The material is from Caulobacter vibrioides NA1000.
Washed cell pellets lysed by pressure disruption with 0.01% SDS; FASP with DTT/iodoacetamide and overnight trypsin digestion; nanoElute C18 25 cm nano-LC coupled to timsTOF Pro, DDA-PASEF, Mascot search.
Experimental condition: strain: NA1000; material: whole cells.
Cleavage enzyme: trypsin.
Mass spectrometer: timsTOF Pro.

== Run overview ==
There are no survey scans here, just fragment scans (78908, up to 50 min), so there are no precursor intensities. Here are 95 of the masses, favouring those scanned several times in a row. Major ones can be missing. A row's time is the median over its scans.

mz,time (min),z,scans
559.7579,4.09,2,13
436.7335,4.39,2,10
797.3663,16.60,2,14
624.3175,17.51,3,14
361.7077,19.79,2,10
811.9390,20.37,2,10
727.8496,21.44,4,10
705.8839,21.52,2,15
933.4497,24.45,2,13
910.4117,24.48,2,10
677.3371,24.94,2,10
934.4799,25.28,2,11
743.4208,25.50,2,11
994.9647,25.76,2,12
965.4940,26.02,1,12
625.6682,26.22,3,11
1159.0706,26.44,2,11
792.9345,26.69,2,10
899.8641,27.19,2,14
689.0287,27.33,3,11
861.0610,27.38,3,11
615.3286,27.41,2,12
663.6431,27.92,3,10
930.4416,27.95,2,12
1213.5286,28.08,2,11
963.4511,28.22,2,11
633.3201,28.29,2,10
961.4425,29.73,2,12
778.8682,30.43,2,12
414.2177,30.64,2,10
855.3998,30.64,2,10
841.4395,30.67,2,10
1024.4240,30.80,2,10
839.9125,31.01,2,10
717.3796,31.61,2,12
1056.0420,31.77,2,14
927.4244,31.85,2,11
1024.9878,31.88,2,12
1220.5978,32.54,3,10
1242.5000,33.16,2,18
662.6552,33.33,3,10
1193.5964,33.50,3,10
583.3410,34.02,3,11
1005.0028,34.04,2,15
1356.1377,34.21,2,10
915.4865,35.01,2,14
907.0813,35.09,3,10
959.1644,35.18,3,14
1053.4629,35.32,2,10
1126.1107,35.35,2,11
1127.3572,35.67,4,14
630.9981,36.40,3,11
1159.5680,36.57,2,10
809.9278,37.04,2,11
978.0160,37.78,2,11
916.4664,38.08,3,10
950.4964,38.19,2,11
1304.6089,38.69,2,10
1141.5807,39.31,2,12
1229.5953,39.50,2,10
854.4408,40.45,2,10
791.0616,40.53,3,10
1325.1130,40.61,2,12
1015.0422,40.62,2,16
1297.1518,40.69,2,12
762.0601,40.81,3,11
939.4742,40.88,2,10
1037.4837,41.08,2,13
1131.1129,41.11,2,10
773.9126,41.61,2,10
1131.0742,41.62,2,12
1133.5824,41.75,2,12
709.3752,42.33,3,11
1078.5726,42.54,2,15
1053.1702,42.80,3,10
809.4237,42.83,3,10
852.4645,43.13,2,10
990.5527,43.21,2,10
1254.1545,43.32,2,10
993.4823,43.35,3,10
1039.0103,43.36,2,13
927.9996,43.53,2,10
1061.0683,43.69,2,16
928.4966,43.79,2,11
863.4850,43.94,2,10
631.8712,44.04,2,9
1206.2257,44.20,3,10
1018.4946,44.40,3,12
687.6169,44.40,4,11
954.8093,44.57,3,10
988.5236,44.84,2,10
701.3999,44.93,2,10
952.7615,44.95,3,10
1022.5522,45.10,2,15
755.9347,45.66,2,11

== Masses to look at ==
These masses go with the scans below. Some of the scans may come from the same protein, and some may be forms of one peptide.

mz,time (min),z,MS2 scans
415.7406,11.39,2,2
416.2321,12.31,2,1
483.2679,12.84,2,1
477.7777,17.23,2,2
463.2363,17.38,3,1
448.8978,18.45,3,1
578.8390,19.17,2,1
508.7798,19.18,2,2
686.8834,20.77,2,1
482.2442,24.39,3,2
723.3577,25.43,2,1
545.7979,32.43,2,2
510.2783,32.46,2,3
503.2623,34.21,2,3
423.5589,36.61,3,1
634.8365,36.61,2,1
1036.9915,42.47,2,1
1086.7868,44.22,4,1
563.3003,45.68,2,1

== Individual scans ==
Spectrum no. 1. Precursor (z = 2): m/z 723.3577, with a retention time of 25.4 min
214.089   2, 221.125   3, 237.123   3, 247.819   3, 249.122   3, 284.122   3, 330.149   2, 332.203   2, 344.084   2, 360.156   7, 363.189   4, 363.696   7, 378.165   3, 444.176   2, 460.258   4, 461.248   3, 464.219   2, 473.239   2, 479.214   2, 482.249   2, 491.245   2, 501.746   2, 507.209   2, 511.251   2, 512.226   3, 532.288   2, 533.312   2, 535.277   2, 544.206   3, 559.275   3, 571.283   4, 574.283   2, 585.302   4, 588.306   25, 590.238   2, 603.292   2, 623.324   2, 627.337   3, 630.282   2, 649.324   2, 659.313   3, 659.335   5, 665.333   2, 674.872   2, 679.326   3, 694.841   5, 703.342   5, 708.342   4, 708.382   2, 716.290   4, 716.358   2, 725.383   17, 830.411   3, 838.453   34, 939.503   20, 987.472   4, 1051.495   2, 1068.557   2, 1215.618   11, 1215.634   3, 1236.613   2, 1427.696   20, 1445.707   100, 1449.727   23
Matches: {"Q[+0.9840]TFETLHGAEGVR": "95%"}
From: Methylglutaconyl-CoA hydratase (CCNA_02251, A0A0H3CA75)
Marked peaks: 360.156 is b(3)-H2O+, 363.189 is y(7)++, 378.165 is b(3)+, 460.258 is y(4)+, 461.248 is y(9)-H2O++, 479.214 is a(4)+, 507.209 is b(4)+, 571.283 is y(6)-NH3+, 588.306 is y(6)+, 590.238 is b(5)-H2O+, 703.342 is b(6)-H2O+, 708.342 is y(7)-NH3+, 725.383 is y(7)+, 838.453 is y(8)+, 939.503 is y(9)+, 1068.557 is y(10)+, 1215.618 is y(11)+, 1445.707 is parent+

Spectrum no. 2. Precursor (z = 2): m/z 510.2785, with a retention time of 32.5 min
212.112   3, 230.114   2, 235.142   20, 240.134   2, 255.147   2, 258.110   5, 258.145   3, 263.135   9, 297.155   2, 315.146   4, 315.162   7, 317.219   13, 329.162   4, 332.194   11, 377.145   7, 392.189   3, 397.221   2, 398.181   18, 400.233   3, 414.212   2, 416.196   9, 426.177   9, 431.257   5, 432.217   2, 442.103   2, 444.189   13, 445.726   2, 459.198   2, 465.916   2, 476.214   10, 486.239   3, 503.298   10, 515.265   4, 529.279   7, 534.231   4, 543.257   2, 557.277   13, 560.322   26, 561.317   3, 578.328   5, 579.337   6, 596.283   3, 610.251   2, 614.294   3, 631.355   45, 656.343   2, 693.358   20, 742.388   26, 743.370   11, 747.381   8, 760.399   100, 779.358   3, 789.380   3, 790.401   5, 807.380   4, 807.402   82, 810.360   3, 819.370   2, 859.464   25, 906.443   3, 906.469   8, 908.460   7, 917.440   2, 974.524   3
Matches: {"LVNDFVGQK": "99%"}
From: Methylglutaconyl-CoA hydratase (CCNA_02251, A0A0H3CA75)
Marked peaks: 258.145 is y(2)-NH3+, 332.194 is y(3)+, 377.145 is int. NDF, 476.214 is int. VNDF, 578.328 is y(5)+, 693.358 is y(6)+, 807.402 is y(7)+, 906.469 is y(8)+

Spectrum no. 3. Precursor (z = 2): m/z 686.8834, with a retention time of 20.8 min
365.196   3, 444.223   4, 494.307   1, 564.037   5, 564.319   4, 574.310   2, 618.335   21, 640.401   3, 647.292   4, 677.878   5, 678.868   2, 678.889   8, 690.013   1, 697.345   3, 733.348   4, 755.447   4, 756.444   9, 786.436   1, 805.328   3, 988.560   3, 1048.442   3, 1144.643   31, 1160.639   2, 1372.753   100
Matches: {"LDKGLIDESARR": "90%"}
From: Methylglutaconyl-CoA hydratase (CCNA_02251, A0A0H3CA75)
Marked peaks: 444.223 is int. ESAR, 564.319 is y(10)-NH3++, 618.335 is y(5)+, 640.401 is b(6)+, 677.878 is parent-H2O++, 733.348 is y(6)+, 1144.643 is y(10)+, 1372.753 is parent+

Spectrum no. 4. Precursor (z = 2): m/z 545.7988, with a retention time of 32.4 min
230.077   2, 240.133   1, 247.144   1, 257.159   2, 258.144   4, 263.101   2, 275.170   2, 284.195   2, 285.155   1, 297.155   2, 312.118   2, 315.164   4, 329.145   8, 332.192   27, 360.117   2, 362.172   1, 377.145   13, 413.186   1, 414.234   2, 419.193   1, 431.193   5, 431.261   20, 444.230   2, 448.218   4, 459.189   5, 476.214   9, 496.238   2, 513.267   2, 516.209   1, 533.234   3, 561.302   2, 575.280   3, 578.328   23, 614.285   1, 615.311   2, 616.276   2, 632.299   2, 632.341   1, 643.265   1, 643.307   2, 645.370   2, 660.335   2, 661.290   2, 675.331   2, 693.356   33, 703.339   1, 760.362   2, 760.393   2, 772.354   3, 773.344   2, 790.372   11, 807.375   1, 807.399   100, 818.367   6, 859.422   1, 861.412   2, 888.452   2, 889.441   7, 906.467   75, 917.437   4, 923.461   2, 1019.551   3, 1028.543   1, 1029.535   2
Compared with scan 2, this peptide measures about 71.04 Da heavier. Shared peaks include scan 2's y(3)+, y(5)+, y(6)+, y(7)+ and y(8)+.
Matches: {"ALVNDFVGQK": "99%"}
From: Methylglutaconyl-CoA hydratase (CCNA_02251, A0A0H3CA75)
Marked peaks: 230.077 is int. ND, 247.144 is int. FV, 257.159 is y(2)-H2O+, 258.144 is y(2)-NH3+, 263.101 is int. DF, 275.170 is y(2)+, 284.195 is b(3)+, 285.155 is int. VGQ, 315.164 is y(3)-NH3+, 329.145 is int. VND, 332.192 is y(3)+, 362.172 is int. DFV, 377.145 is int. NDF, 414.234 is y(4)-NH3+, 419.193 is int. DFVG, 431.261 is y(4)+, 476.214 is int. VNDF, 496.238 is b(5)-NH3+, 513.267 is b(5)+, 561.302 is y(5)-NH3+, 578.328 is y(5)+, 632.341 is a(6)+, 643.307 is b(6)-NH3+, 660.335 is b(6)+, 693.356 is y(6)+, 790.372 is y(7)-NH3+, 807.399 is y(7)+, 888.452 is y(8)-H2O+, 889.441 is y(8)-NH3+, 906.467 is y(8)+, 1019.551 is y(9)+

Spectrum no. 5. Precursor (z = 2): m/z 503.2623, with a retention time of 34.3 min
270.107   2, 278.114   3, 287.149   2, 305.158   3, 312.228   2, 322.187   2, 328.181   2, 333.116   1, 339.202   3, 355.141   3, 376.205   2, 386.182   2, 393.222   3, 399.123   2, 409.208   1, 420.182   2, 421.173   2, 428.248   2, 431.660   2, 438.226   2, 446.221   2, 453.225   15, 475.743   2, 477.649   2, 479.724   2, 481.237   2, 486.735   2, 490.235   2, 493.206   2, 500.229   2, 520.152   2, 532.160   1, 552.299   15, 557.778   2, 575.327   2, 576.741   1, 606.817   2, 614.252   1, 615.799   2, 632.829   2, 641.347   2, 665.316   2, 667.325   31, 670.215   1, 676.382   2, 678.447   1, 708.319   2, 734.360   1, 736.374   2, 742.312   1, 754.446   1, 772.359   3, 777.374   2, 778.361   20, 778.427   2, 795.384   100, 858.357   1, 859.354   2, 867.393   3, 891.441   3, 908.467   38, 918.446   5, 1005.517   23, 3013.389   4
Matches: not identified

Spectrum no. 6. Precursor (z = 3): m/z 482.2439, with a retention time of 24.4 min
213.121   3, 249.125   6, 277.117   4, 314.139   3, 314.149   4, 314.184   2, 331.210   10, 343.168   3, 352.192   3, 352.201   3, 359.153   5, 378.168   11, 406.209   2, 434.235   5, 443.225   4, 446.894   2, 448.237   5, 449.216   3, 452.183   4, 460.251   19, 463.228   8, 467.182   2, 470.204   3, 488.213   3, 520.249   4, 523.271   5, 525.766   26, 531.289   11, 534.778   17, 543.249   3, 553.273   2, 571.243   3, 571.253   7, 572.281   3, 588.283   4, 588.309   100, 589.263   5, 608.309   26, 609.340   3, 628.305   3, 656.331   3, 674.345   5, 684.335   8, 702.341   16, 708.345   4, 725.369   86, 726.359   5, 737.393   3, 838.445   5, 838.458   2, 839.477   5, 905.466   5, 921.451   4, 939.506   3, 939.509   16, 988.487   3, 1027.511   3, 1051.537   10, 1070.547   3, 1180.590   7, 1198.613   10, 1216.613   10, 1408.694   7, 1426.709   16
Relative to scan 1, this peptide measures about 0.99 Da lighter. The peaks in common include scan 1's y(4)+, y(6)+, y(7)+, y(8)+ and y(9)+.
Matches: {"QTFETLHGAEGVR": "99%"}
From: Methylglutaconyl-CoA hydratase (CCNA_02251, A0A0H3CA75)
Marked peaks: 249.125 is int. TF, 277.117 is int. FE, 314.184 is y(3)-NH3+, 331.210 is y(3)+, 352.201 is int. TLH, 378.168 is int. TFE, 443.225 is y(4)-NH3+, 449.216 is b(8)-NH3++, 460.251 is y(4)+, 488.213 is b(4)-H2O+, 525.766 is y(10)-H2O++, 531.289 is y(5)+, 534.778 is y(10)++, 588.309 is y(6)+, 589.263 is b(5)-H2O+, 608.309 is y(11)++, 702.341 is b(6)-H2O+, 708.345 is y(7)-NH3+, 725.369 is y(7)+, 838.458 is y(8)+, 939.506 is y(9)+

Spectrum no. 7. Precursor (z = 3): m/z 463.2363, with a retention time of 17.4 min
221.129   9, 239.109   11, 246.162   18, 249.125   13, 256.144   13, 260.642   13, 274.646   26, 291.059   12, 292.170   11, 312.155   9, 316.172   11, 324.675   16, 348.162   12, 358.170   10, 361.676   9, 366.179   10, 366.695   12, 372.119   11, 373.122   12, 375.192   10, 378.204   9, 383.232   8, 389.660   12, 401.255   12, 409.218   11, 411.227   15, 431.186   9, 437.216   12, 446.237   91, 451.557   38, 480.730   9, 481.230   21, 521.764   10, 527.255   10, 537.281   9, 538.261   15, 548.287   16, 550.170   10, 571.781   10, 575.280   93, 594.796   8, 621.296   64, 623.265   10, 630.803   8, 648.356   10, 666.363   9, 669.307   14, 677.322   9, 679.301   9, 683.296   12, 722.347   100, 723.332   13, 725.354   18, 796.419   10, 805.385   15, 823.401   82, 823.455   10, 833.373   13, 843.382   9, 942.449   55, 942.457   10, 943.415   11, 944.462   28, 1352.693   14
Matches: {"KAEVHTFEAEAR": "99%"}
From: DUF2188 domain-containing protein (CCNA_03224, A0A0H3CCM5)
Marked peaks: 221.129 is int. TF-CO, 249.125 is int. TF, 274.646 is b(5)-NH3++, 312.155 is b(3)-NH3+, 324.675 is b(6)-H2O++, 358.170 is y(3)-NH3+, 361.676 is y(6)++, 366.179 is int. EVH, 375.192 is y(3)+, 411.227 is b(4)-NH3+, 437.216 is int. AEVH, 446.237 is y(4)+, 480.730 is y(8)++, 548.287 is b(5)-NH3+, 571.781 is b(10)++, 575.280 is y(5)+, 594.796 is y(10)++, 621.296 is y(11)-H2O++, 648.356 is b(6)-H2O+, 666.363 is b(6)+, 722.347 is y(6)+, 805.385 is y(7)-H2O+, 823.401 is y(7)+, 942.449 is y(8)-H2O+, 942.457 is b(8)+, 943.415 is y(8)-NH3+

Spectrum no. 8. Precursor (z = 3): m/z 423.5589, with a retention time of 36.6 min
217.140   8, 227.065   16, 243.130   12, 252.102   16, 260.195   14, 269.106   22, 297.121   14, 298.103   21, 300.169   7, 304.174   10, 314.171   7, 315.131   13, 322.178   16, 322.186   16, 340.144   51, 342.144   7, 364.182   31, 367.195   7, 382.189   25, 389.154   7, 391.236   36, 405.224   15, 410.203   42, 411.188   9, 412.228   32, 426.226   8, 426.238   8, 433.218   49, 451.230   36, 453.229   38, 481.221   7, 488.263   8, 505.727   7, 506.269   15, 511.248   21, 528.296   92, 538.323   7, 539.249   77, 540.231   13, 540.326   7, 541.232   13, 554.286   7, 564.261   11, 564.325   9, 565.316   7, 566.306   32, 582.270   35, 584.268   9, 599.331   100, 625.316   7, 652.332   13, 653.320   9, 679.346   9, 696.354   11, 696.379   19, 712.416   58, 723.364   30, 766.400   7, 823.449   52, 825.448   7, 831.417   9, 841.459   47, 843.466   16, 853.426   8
Matches: {"QDALELAHMLK": "99%"}
From: Methylglutaconyl-CoA hydratase (CCNA_02251, A0A0H3CA75)
Marked peaks: 227.065 is b(2)-NH3+, 260.195 is y(2)+, 269.106 is int. HM, 297.121 is b(3)-H2O+, 298.103 is b(3)-NH3+, 300.169 is y(5)++, 314.171 is int. ALE, 315.131 is b(3)+, 322.186 is int. LAH, 340.144 is int. AHM, 382.189 is int. HML, 391.236 is y(3)+, 410.203 is b(4)-H2O+, 411.188 is b(4)-NH3+, 412.228 is y(7)-H2O++, 451.230 is int. ELAH, 453.229 is int. LAHM, 528.296 is y(4)+, 539.249 is b(5)-H2O+, 540.231 is b(5)-NH3+, 599.331 is y(5)+, 652.332 is b(6)-H2O+, 653.320 is b(6)-NH3+, 712.416 is y(6)+, 723.364 is b(7)-H2O+, 823.449 is y(7)-H2O+, 841.459 is y(7)+

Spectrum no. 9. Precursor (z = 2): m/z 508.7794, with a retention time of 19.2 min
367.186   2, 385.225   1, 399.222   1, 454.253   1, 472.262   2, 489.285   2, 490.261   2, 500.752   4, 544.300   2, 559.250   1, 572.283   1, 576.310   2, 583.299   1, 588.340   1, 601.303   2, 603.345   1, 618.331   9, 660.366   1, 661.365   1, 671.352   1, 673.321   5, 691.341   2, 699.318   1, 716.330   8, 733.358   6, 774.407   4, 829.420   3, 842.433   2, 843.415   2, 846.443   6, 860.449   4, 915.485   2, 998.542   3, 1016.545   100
Matches: {"GLIDESARR": "99%"}
From: Methylglutaconyl-CoA hydratase (CCNA_02251, A0A0H3CA75)
Marked peaks: 367.186 is y(6)++, 385.225 is y(3)-NH3+, 399.222 is b(4)+, 472.262 is y(4)-NH3+, 489.285 is y(4)+, 601.303 is y(5)-NH3+, 618.331 is y(5)+, 716.330 is y(6)-NH3+, 733.358 is y(6)+, 829.420 is y(7)-NH3+, 842.433 is b(8)+, 846.443 is y(7)+, 1016.545 is parent+
Apparently also in the isolation window: AAVNGLTAGGGK (2+), giving 490.261 is y(6)+, 603.345 is y(7)+, 660.366 is y(8)+, 774.407 is y(9)+

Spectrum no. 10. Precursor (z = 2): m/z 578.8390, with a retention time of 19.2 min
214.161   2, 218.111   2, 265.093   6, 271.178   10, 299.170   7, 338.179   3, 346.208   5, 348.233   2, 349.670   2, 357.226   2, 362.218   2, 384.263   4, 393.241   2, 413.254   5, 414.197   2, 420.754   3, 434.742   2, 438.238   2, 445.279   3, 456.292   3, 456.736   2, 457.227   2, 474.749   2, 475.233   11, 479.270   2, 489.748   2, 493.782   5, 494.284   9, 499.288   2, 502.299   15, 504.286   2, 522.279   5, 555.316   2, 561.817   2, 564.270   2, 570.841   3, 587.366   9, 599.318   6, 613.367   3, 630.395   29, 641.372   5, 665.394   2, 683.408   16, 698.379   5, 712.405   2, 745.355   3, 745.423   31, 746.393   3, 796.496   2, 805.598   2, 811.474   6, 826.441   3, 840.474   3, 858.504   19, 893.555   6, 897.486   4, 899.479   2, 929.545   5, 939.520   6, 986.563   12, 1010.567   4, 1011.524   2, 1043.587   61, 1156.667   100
Matches: {"IGGAIDKGVGAAK": "99%"}
From: UPF0337 protein CC_0938 (CC_0938, Q9A9N8)
Marked peaks: 271.178 is y(3)-H2O+, 299.170 is b(4)+, 346.208 is y(4)+, 420.754 is y(9)-H2O++, 434.742 is b(10)++, 445.279 is y(5)+, 493.782 is y(11)++, 502.299 is y(6)+, 613.367 is y(7)-NH3+, 630.395 is y(7)+, 712.405 is b(8)+, 745.423 is y(8)+, 811.474 is b(9)+, 858.504 is y(9)+, 929.545 is y(10)+, 939.520 is b(11)+, 986.563 is y(11)+, 1010.567 is b(12)+, 1043.587 is y(12)+, 1156.667 is parent+

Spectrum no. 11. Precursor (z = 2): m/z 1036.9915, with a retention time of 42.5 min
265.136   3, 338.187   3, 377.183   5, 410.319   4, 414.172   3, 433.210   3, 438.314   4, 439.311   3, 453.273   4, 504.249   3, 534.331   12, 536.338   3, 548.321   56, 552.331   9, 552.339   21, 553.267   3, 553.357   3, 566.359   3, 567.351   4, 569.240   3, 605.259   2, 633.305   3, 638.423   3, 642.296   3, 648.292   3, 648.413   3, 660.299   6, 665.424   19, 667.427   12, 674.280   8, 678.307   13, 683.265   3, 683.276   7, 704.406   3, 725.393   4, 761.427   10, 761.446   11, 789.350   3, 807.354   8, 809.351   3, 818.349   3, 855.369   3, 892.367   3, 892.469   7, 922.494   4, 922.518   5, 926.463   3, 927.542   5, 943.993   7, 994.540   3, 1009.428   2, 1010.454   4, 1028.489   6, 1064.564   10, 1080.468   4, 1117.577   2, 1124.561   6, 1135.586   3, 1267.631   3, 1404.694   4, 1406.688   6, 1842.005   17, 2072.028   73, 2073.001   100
Matches: {"AEGFSSVEMAATMGGVPLYR": "99%"}
From: Acetyltransferase (CCNA_01147, A0A0H3C785)
Marked peaks: 338.187 is y(2)+, 548.321 is y(4)+, 660.299 is b(7)-H2O+, 678.307 is b(7)+, 704.406 is y(6)+, 761.427 is y(7)+, 789.350 is b(8)-H2O+, 807.354 is b(8)+, 892.469 is y(8)+, 1009.428 is b(10)+, 1028.489 is parent-NH3++, 1064.564 is y(10)+, 1080.468 is b(11)+, 1117.577 is y(11)-H2O+, 1135.586 is y(11)+

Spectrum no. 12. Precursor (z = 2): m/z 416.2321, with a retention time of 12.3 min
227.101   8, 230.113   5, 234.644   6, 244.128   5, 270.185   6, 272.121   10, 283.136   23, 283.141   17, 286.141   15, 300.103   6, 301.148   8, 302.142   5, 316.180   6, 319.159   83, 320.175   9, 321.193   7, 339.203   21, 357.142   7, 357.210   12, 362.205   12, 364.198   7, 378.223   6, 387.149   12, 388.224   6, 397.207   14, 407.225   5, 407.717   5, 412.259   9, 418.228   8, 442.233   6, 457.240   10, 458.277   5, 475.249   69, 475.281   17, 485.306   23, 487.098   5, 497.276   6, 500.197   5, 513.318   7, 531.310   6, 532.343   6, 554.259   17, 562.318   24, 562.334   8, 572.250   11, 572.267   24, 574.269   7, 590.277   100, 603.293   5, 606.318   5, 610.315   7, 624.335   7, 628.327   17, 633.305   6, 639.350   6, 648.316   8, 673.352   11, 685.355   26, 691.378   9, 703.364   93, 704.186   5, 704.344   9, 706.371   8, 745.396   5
Matches: {"KLDGVN[+0.9840]GK": "95%"}
From: Carboxymethylenebutenolidase (CCNA_03874, A0A0H3CEA0)
Marked peaks: 272.121 is int. DGV, 286.141 is int. LDG, 301.148 is y(3)-H2O+, 319.159 is y(3)+, 339.203 is b(3)-H2O+, 357.210 is b(3)+, 387.149 is int. DGVN[+0.9840], 397.207 is b(4)-NH3+, 407.225 is parent-H2O++, 407.717 is parent-NH3++, 418.228 is y(4)+, 475.249 is y(5)+, 572.267 is y(6)-H2O+, 590.277 is y(6)+, 610.315 is b(6)-H2O+, 628.327 is b(6)+, 685.355 is b(7)+, 703.364 is y(7)+

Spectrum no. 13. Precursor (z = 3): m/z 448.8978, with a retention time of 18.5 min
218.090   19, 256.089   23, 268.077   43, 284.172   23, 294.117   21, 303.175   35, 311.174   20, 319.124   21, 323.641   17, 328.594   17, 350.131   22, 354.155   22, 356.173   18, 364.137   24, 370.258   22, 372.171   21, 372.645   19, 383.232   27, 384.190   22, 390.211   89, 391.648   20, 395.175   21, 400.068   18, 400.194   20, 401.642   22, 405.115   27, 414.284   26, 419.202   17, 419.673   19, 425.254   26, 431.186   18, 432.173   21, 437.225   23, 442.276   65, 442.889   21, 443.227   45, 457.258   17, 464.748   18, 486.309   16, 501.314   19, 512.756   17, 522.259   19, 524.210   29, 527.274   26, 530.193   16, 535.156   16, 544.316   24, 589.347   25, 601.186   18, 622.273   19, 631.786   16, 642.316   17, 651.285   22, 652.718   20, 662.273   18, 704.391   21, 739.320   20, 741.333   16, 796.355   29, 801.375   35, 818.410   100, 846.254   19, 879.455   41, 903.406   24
Matches: {"RATLFGGDHSAGR": "90%"}
From: Acetyltransferase (CCNA_01147, A0A0H3C785)
Marked peaks: 303.175 is y(3)+, 390.211 is y(4)+, 414.284 is a(4)+, 425.254 is b(4)-NH3+, 442.276 is b(4)+, 442.889 is parent-H2O+++, 443.227 is parent-NH3+++, 512.756 is b(10)-H2O++, 527.274 is y(5)+, 589.347 is b(5)+, 739.320 is y(8)-NH3+, 801.375 is b(8)-NH3+, 818.410 is b(8)+, 903.406 is y(9)+

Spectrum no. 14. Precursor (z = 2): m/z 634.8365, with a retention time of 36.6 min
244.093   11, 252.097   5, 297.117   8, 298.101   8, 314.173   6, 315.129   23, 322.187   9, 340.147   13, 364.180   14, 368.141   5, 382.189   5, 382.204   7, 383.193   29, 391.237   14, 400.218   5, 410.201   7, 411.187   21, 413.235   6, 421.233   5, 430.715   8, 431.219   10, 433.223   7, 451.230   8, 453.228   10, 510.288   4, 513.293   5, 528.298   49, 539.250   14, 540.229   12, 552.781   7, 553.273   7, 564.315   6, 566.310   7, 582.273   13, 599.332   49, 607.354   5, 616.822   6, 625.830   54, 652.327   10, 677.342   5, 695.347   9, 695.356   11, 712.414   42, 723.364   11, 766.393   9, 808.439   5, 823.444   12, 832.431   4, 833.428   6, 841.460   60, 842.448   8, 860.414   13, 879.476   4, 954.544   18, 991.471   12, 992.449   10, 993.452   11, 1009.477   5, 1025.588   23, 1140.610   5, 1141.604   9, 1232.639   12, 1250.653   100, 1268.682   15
The same neutral mass as scan 8, in a different charge state and at about the same time. Shared peaks include scan 8's b(3)+, y(3)+, y(4)+, y(5)+, y(6)+ and y(7)+.
Matches: {"QDALELAHMLK": "99%"}
From: Methylglutaconyl-CoA hydratase (CCNA_02251, A0A0H3CA75)
Marked peaks: 244.093 is b(2)+, 297.117 is b(3)-H2O+, 298.101 is b(3)-NH3+, 314.173 is int. ALE, 315.129 is b(3)+, 322.187 is int. LAH, 382.189 is int. HML, 391.237 is y(3)+, 410.201 is b(4)-H2O+, 411.187 is b(4)-NH3+, 421.233 is y(7)++, 430.715 is b(8)-H2O++, 451.230 is int. ELAH, 453.228 is int. LAHM, 510.288 is y(4)-H2O+, 513.293 is y(9)++, 528.298 is y(4)+, 539.250 is b(5)-H2O+, 540.229 is b(5)-NH3+, 552.781 is b(10)-H2O++, 553.273 is b(10)-NH3++, 599.332 is y(5)+, 625.830 is parent-H2O++, 652.327 is b(6)-H2O+, 712.414 is y(6)+, 723.364 is b(7)-H2O+, 823.444 is y(7)-H2O+, 841.460 is y(7)+, 860.414 is b(8)-H2O+, 954.544 is y(8)+, 991.471 is b(9)-H2O+, 992.449 is b(9)-NH3+, 993.452 is b(9)-NH3+ isotope, 1009.477 is b(9)+, 1025.588 is y(9)+, 1140.610 is y(10)+

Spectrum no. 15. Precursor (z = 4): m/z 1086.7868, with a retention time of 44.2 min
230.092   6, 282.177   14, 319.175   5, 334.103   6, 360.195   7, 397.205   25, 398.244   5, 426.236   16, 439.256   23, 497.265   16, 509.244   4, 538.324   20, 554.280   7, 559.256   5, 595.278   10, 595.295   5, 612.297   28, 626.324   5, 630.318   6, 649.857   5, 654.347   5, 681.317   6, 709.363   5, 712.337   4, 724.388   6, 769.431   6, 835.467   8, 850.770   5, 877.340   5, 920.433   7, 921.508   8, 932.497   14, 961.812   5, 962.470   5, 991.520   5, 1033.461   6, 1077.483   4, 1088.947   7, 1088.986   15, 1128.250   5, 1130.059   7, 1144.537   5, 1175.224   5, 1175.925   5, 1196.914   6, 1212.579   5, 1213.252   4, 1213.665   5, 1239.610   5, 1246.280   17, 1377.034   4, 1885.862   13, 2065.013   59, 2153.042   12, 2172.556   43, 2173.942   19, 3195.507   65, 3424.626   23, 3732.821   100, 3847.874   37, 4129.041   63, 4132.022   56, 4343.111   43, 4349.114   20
Matches: {"TNPIADPIVEVPDTDAM[+15.9949]SPLVHMDSTPEGAVTVWINRPDK": "40%", "TNPIADPIVEVPDTDAMSPLVHM[+15.9949]DSTPEGAVTVWINRPDK": "20%"}
From: Methylglutaconyl-CoA hydratase (CCNA_02251, A0A0H3CA75), if the peptide is right
Marked peaks for the first candidate: 397.205 is int. PIAD, 426.236 is b(4)+, 439.256 is int. PIVE, 497.265 is b(5)+, 538.324 is int. PIVEV, 595.278 is b(6)-NH3+, 612.297 is b(6)+, 649.857 is y(11)++, 709.363 is b(7)+, 921.508 is b(9)+, 1212.579 is y(33)+++, 1377.034 is y(38)+++, 2065.013 is y(38)++, 2153.042 is y(19)+, 2172.556 is parent++, 3195.507 is y(29)+, 3732.821 is y(34)+, 3847.874 is y(35)+, 4129.041 is y(38)+

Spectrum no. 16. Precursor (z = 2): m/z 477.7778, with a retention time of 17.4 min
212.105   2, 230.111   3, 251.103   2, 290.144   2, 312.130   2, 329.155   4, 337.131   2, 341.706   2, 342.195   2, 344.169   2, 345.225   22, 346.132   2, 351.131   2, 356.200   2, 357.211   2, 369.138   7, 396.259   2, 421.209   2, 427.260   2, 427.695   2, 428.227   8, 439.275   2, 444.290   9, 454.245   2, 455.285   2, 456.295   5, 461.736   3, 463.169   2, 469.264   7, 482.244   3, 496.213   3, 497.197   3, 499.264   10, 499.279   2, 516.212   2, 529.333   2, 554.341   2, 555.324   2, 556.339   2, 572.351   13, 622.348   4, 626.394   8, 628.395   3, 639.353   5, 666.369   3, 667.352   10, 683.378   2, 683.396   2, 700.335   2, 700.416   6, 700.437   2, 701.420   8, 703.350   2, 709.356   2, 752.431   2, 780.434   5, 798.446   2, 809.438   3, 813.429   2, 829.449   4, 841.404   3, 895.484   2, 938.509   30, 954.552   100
Matches: {"RGDVAPAIR": "99%"}
From: Glycosyltransferase (CCNA_03747, A0A0H3CCD2)
Marked peaks: 290.144 is b(6)-NH3++, 312.130 is b(3)-NH3+, 329.155 is b(3)+, 428.227 is b(4)+, 456.295 is y(4)+, 469.264 is parent-NH3++, 482.244 is b(5)-NH3+, 499.264 is b(5)+, 626.394 is y(6)+, 639.353 is a(7)+, 667.352 is b(7)+, 780.434 is b(8)+, 798.446 is y(8)+, 954.552 is parent+

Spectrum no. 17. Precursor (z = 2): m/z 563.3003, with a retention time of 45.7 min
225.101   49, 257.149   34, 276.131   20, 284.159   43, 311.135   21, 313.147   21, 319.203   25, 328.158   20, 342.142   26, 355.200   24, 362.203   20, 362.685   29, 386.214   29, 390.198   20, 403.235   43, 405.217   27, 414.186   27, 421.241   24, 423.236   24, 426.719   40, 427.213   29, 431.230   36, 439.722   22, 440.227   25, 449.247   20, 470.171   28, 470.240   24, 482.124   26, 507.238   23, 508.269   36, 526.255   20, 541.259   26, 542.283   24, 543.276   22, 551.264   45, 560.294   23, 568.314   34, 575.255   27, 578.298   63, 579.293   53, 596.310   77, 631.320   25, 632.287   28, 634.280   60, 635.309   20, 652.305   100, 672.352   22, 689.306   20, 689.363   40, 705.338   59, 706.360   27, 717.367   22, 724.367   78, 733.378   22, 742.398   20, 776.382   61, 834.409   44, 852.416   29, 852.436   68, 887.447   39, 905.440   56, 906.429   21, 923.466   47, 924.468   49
Matches: {"SLTFFQQALA": "99%"}
From: Carboxymethylenebutenolidase (CCNA_03874, A0A0H3CEA0)
Marked peaks: 284.159 is b(3)-H2O+, 431.230 is b(4)-H2O+, 449.247 is b(4)+, 551.264 is int. FFQQ, 568.314 is a(5)+, 578.298 is b(5)-H2O+, 596.310 is b(5)+, 706.360 is b(6)-H2O+, 724.367 is b(6)+, 834.409 is b(7)-H2O+, 852.416 is b(7)+, 905.440 is b(8)-H2O+, 906.429 is b(8)-NH3+, 923.466 is b(8)+, 924.468 is b(8)+ isotope

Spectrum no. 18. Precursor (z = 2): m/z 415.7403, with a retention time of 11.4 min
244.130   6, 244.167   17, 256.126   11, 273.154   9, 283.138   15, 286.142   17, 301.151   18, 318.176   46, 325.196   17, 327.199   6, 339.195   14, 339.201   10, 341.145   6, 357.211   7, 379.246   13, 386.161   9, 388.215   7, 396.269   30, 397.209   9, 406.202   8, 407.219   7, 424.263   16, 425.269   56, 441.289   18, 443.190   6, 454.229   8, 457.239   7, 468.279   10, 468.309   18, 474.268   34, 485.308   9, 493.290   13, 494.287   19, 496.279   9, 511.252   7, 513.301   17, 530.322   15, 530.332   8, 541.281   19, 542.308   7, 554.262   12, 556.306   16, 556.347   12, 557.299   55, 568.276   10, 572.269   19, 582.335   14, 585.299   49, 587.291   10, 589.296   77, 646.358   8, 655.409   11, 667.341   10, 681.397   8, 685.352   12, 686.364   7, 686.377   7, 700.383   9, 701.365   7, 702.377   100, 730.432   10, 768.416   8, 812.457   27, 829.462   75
Compared with scan 12, the neutral mass is about 0.98 Da lighter. The peaks in common include that scan's b(3)+. Moved by the same mass: scan 12's y(3)+ to 318.176, y(5)+ to 474.268, y(6)+ to 589.296, y(7)+ to 702.377.
Matches: {"KLDGVNGK": "99%"}
From: Carboxymethylenebutenolidase (CCNA_03874, A0A0H3CEA0)
Marked peaks: 286.142 is y(6)-H2O++, 301.151 is y(3)-NH3+, 318.176 is y(3)+, 339.201 is b(3)-H2O+, 357.211 is b(3)+, 397.209 is b(4)-NH3+, 457.239 is y(5)-NH3+, 474.268 is y(5)+, 485.308 is a(5)+, 496.279 is b(5)-NH3+, 513.301 is b(5)+, 572.269 is y(6)-NH3+, 589.296 is y(6)+, 667.341 is b(7)-NH3+, 685.352 is y(7)-NH3+, 702.377 is y(7)+

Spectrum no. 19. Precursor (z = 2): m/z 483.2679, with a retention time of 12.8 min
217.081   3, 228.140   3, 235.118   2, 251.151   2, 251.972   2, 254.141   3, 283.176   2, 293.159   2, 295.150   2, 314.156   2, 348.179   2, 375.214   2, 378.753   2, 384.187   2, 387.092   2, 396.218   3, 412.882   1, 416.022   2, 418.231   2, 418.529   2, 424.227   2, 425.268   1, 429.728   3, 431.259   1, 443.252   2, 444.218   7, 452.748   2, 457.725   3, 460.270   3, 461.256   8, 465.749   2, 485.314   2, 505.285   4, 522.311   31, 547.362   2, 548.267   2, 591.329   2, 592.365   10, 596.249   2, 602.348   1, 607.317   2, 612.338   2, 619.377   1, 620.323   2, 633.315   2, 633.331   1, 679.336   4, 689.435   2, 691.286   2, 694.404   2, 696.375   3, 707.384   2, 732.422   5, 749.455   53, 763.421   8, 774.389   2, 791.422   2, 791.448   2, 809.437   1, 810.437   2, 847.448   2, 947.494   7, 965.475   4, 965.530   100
Matches: {"TDARPHLR": "95%"}
From: Acetyltransferase (CCNA_01147, A0A0H3C785)
Marked peaks: 217.081 is b(2)+, 396.218 is b(7)++, 424.227 is y(7)-NH3++, 425.268 is y(3)+, 444.218 is b(4)+, 505.285 is y(4)-NH3+, 522.311 is y(4)+, 732.422 is y(6)-NH3+, 749.455 is y(6)+, 763.421 is a(7)+, 774.389 is b(7)-NH3+, 791.422 is b(7)+, 847.448 is y(7)-NH3+, 965.530 is parent+

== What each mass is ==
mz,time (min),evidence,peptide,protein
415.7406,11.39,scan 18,KLDGVNGK,Carboxymethylenebutenolidase (A0A0H3CEA0)
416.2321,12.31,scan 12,KLDGVN[+0.9840]GK,Carboxymethylenebutenolidase (A0A0H3CEA0)
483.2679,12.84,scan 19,TDARPHLR,Acetyltransferase (A0A0H3C785)
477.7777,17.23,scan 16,RGDVAPAIR,Glycosyltransferase (A0A0H3CCD2)
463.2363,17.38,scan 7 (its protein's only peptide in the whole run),KAEVHTFEAEAR,DUF2188 domain-containing protein (A0A0H3CCM5) (rests on one peptide)
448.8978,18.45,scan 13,RATLFGGDHSAGR,Acetyltransferase (A0A0H3C785)
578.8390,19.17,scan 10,IGGAIDKGVGAAK,CC_0938
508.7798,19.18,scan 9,GLIDESARR,Methylglutaconyl-CoA hydratase (A0A0H3CA75)
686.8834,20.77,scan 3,LDKGLIDESARR,Methylglutaconyl-CoA hydratase (A0A0H3CA75)
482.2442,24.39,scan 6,QTFETLHGAEGVR,Methylglutaconyl-CoA hydratase (A0A0H3CA75)
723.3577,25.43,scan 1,Q[+0.9840]TFETLHGAEGVR,Methylglutaconyl-CoA hydratase (A0A0H3CA75)
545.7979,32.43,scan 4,ALVNDFVGQK,Methylglutaconyl-CoA hydratase (A0A0H3CA75)
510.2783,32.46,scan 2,LVNDFVGQK,Methylglutaconyl-CoA hydratase (A0A0H3CA75)
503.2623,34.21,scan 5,unlabelled,-
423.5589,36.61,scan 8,QDALELAHMLK,Methylglutaconyl-CoA hydratase (A0A0H3CA75)
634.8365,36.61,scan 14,QDALELAHMLK,Methylglutaconyl-CoA hydratase (A0A0H3CA75)
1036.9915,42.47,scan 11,AEGFSSVEMAATMGGVPLYR,Acetyltransferase (A0A0H3C785)
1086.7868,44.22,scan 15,TNPIADPIVEVPDTDAM[+15.9949]SPLVHMDSTPEGAVTVWINRPDK (only a guess),"Methylglutaconyl-CoA hydratase (A0A0H3CA75), if the peptide is right"
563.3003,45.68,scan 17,SLTFFQQALA,Carboxymethylenebutenolidase (A0A0H3CEA0)

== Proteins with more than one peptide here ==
- Scans 1, 2, 3, 4, 6, 8, 9 and 14: 6 peptides of Methylglutaconyl-CoA hydratase (CCNA_02251, A0A0H3CA75). These scans cover residues 55-67, 100-110 and 231-252 of its 279 residues. Scan 15 may belong here too.
- Scans 11, 13 and 19: 3 peptides of Acetyltransferase (CCNA_01147, A0A0H3C785). These scans cover residues 3-10, 80-92 and 134-153 of its 182 residues.
- Scans 12, 17 and 18: 2 peptides of Carboxymethylenebutenolidase (CCNA_03874, A0A0H3CEA0). These scans cover residues 107-114 and 222-231 of its 231 residues.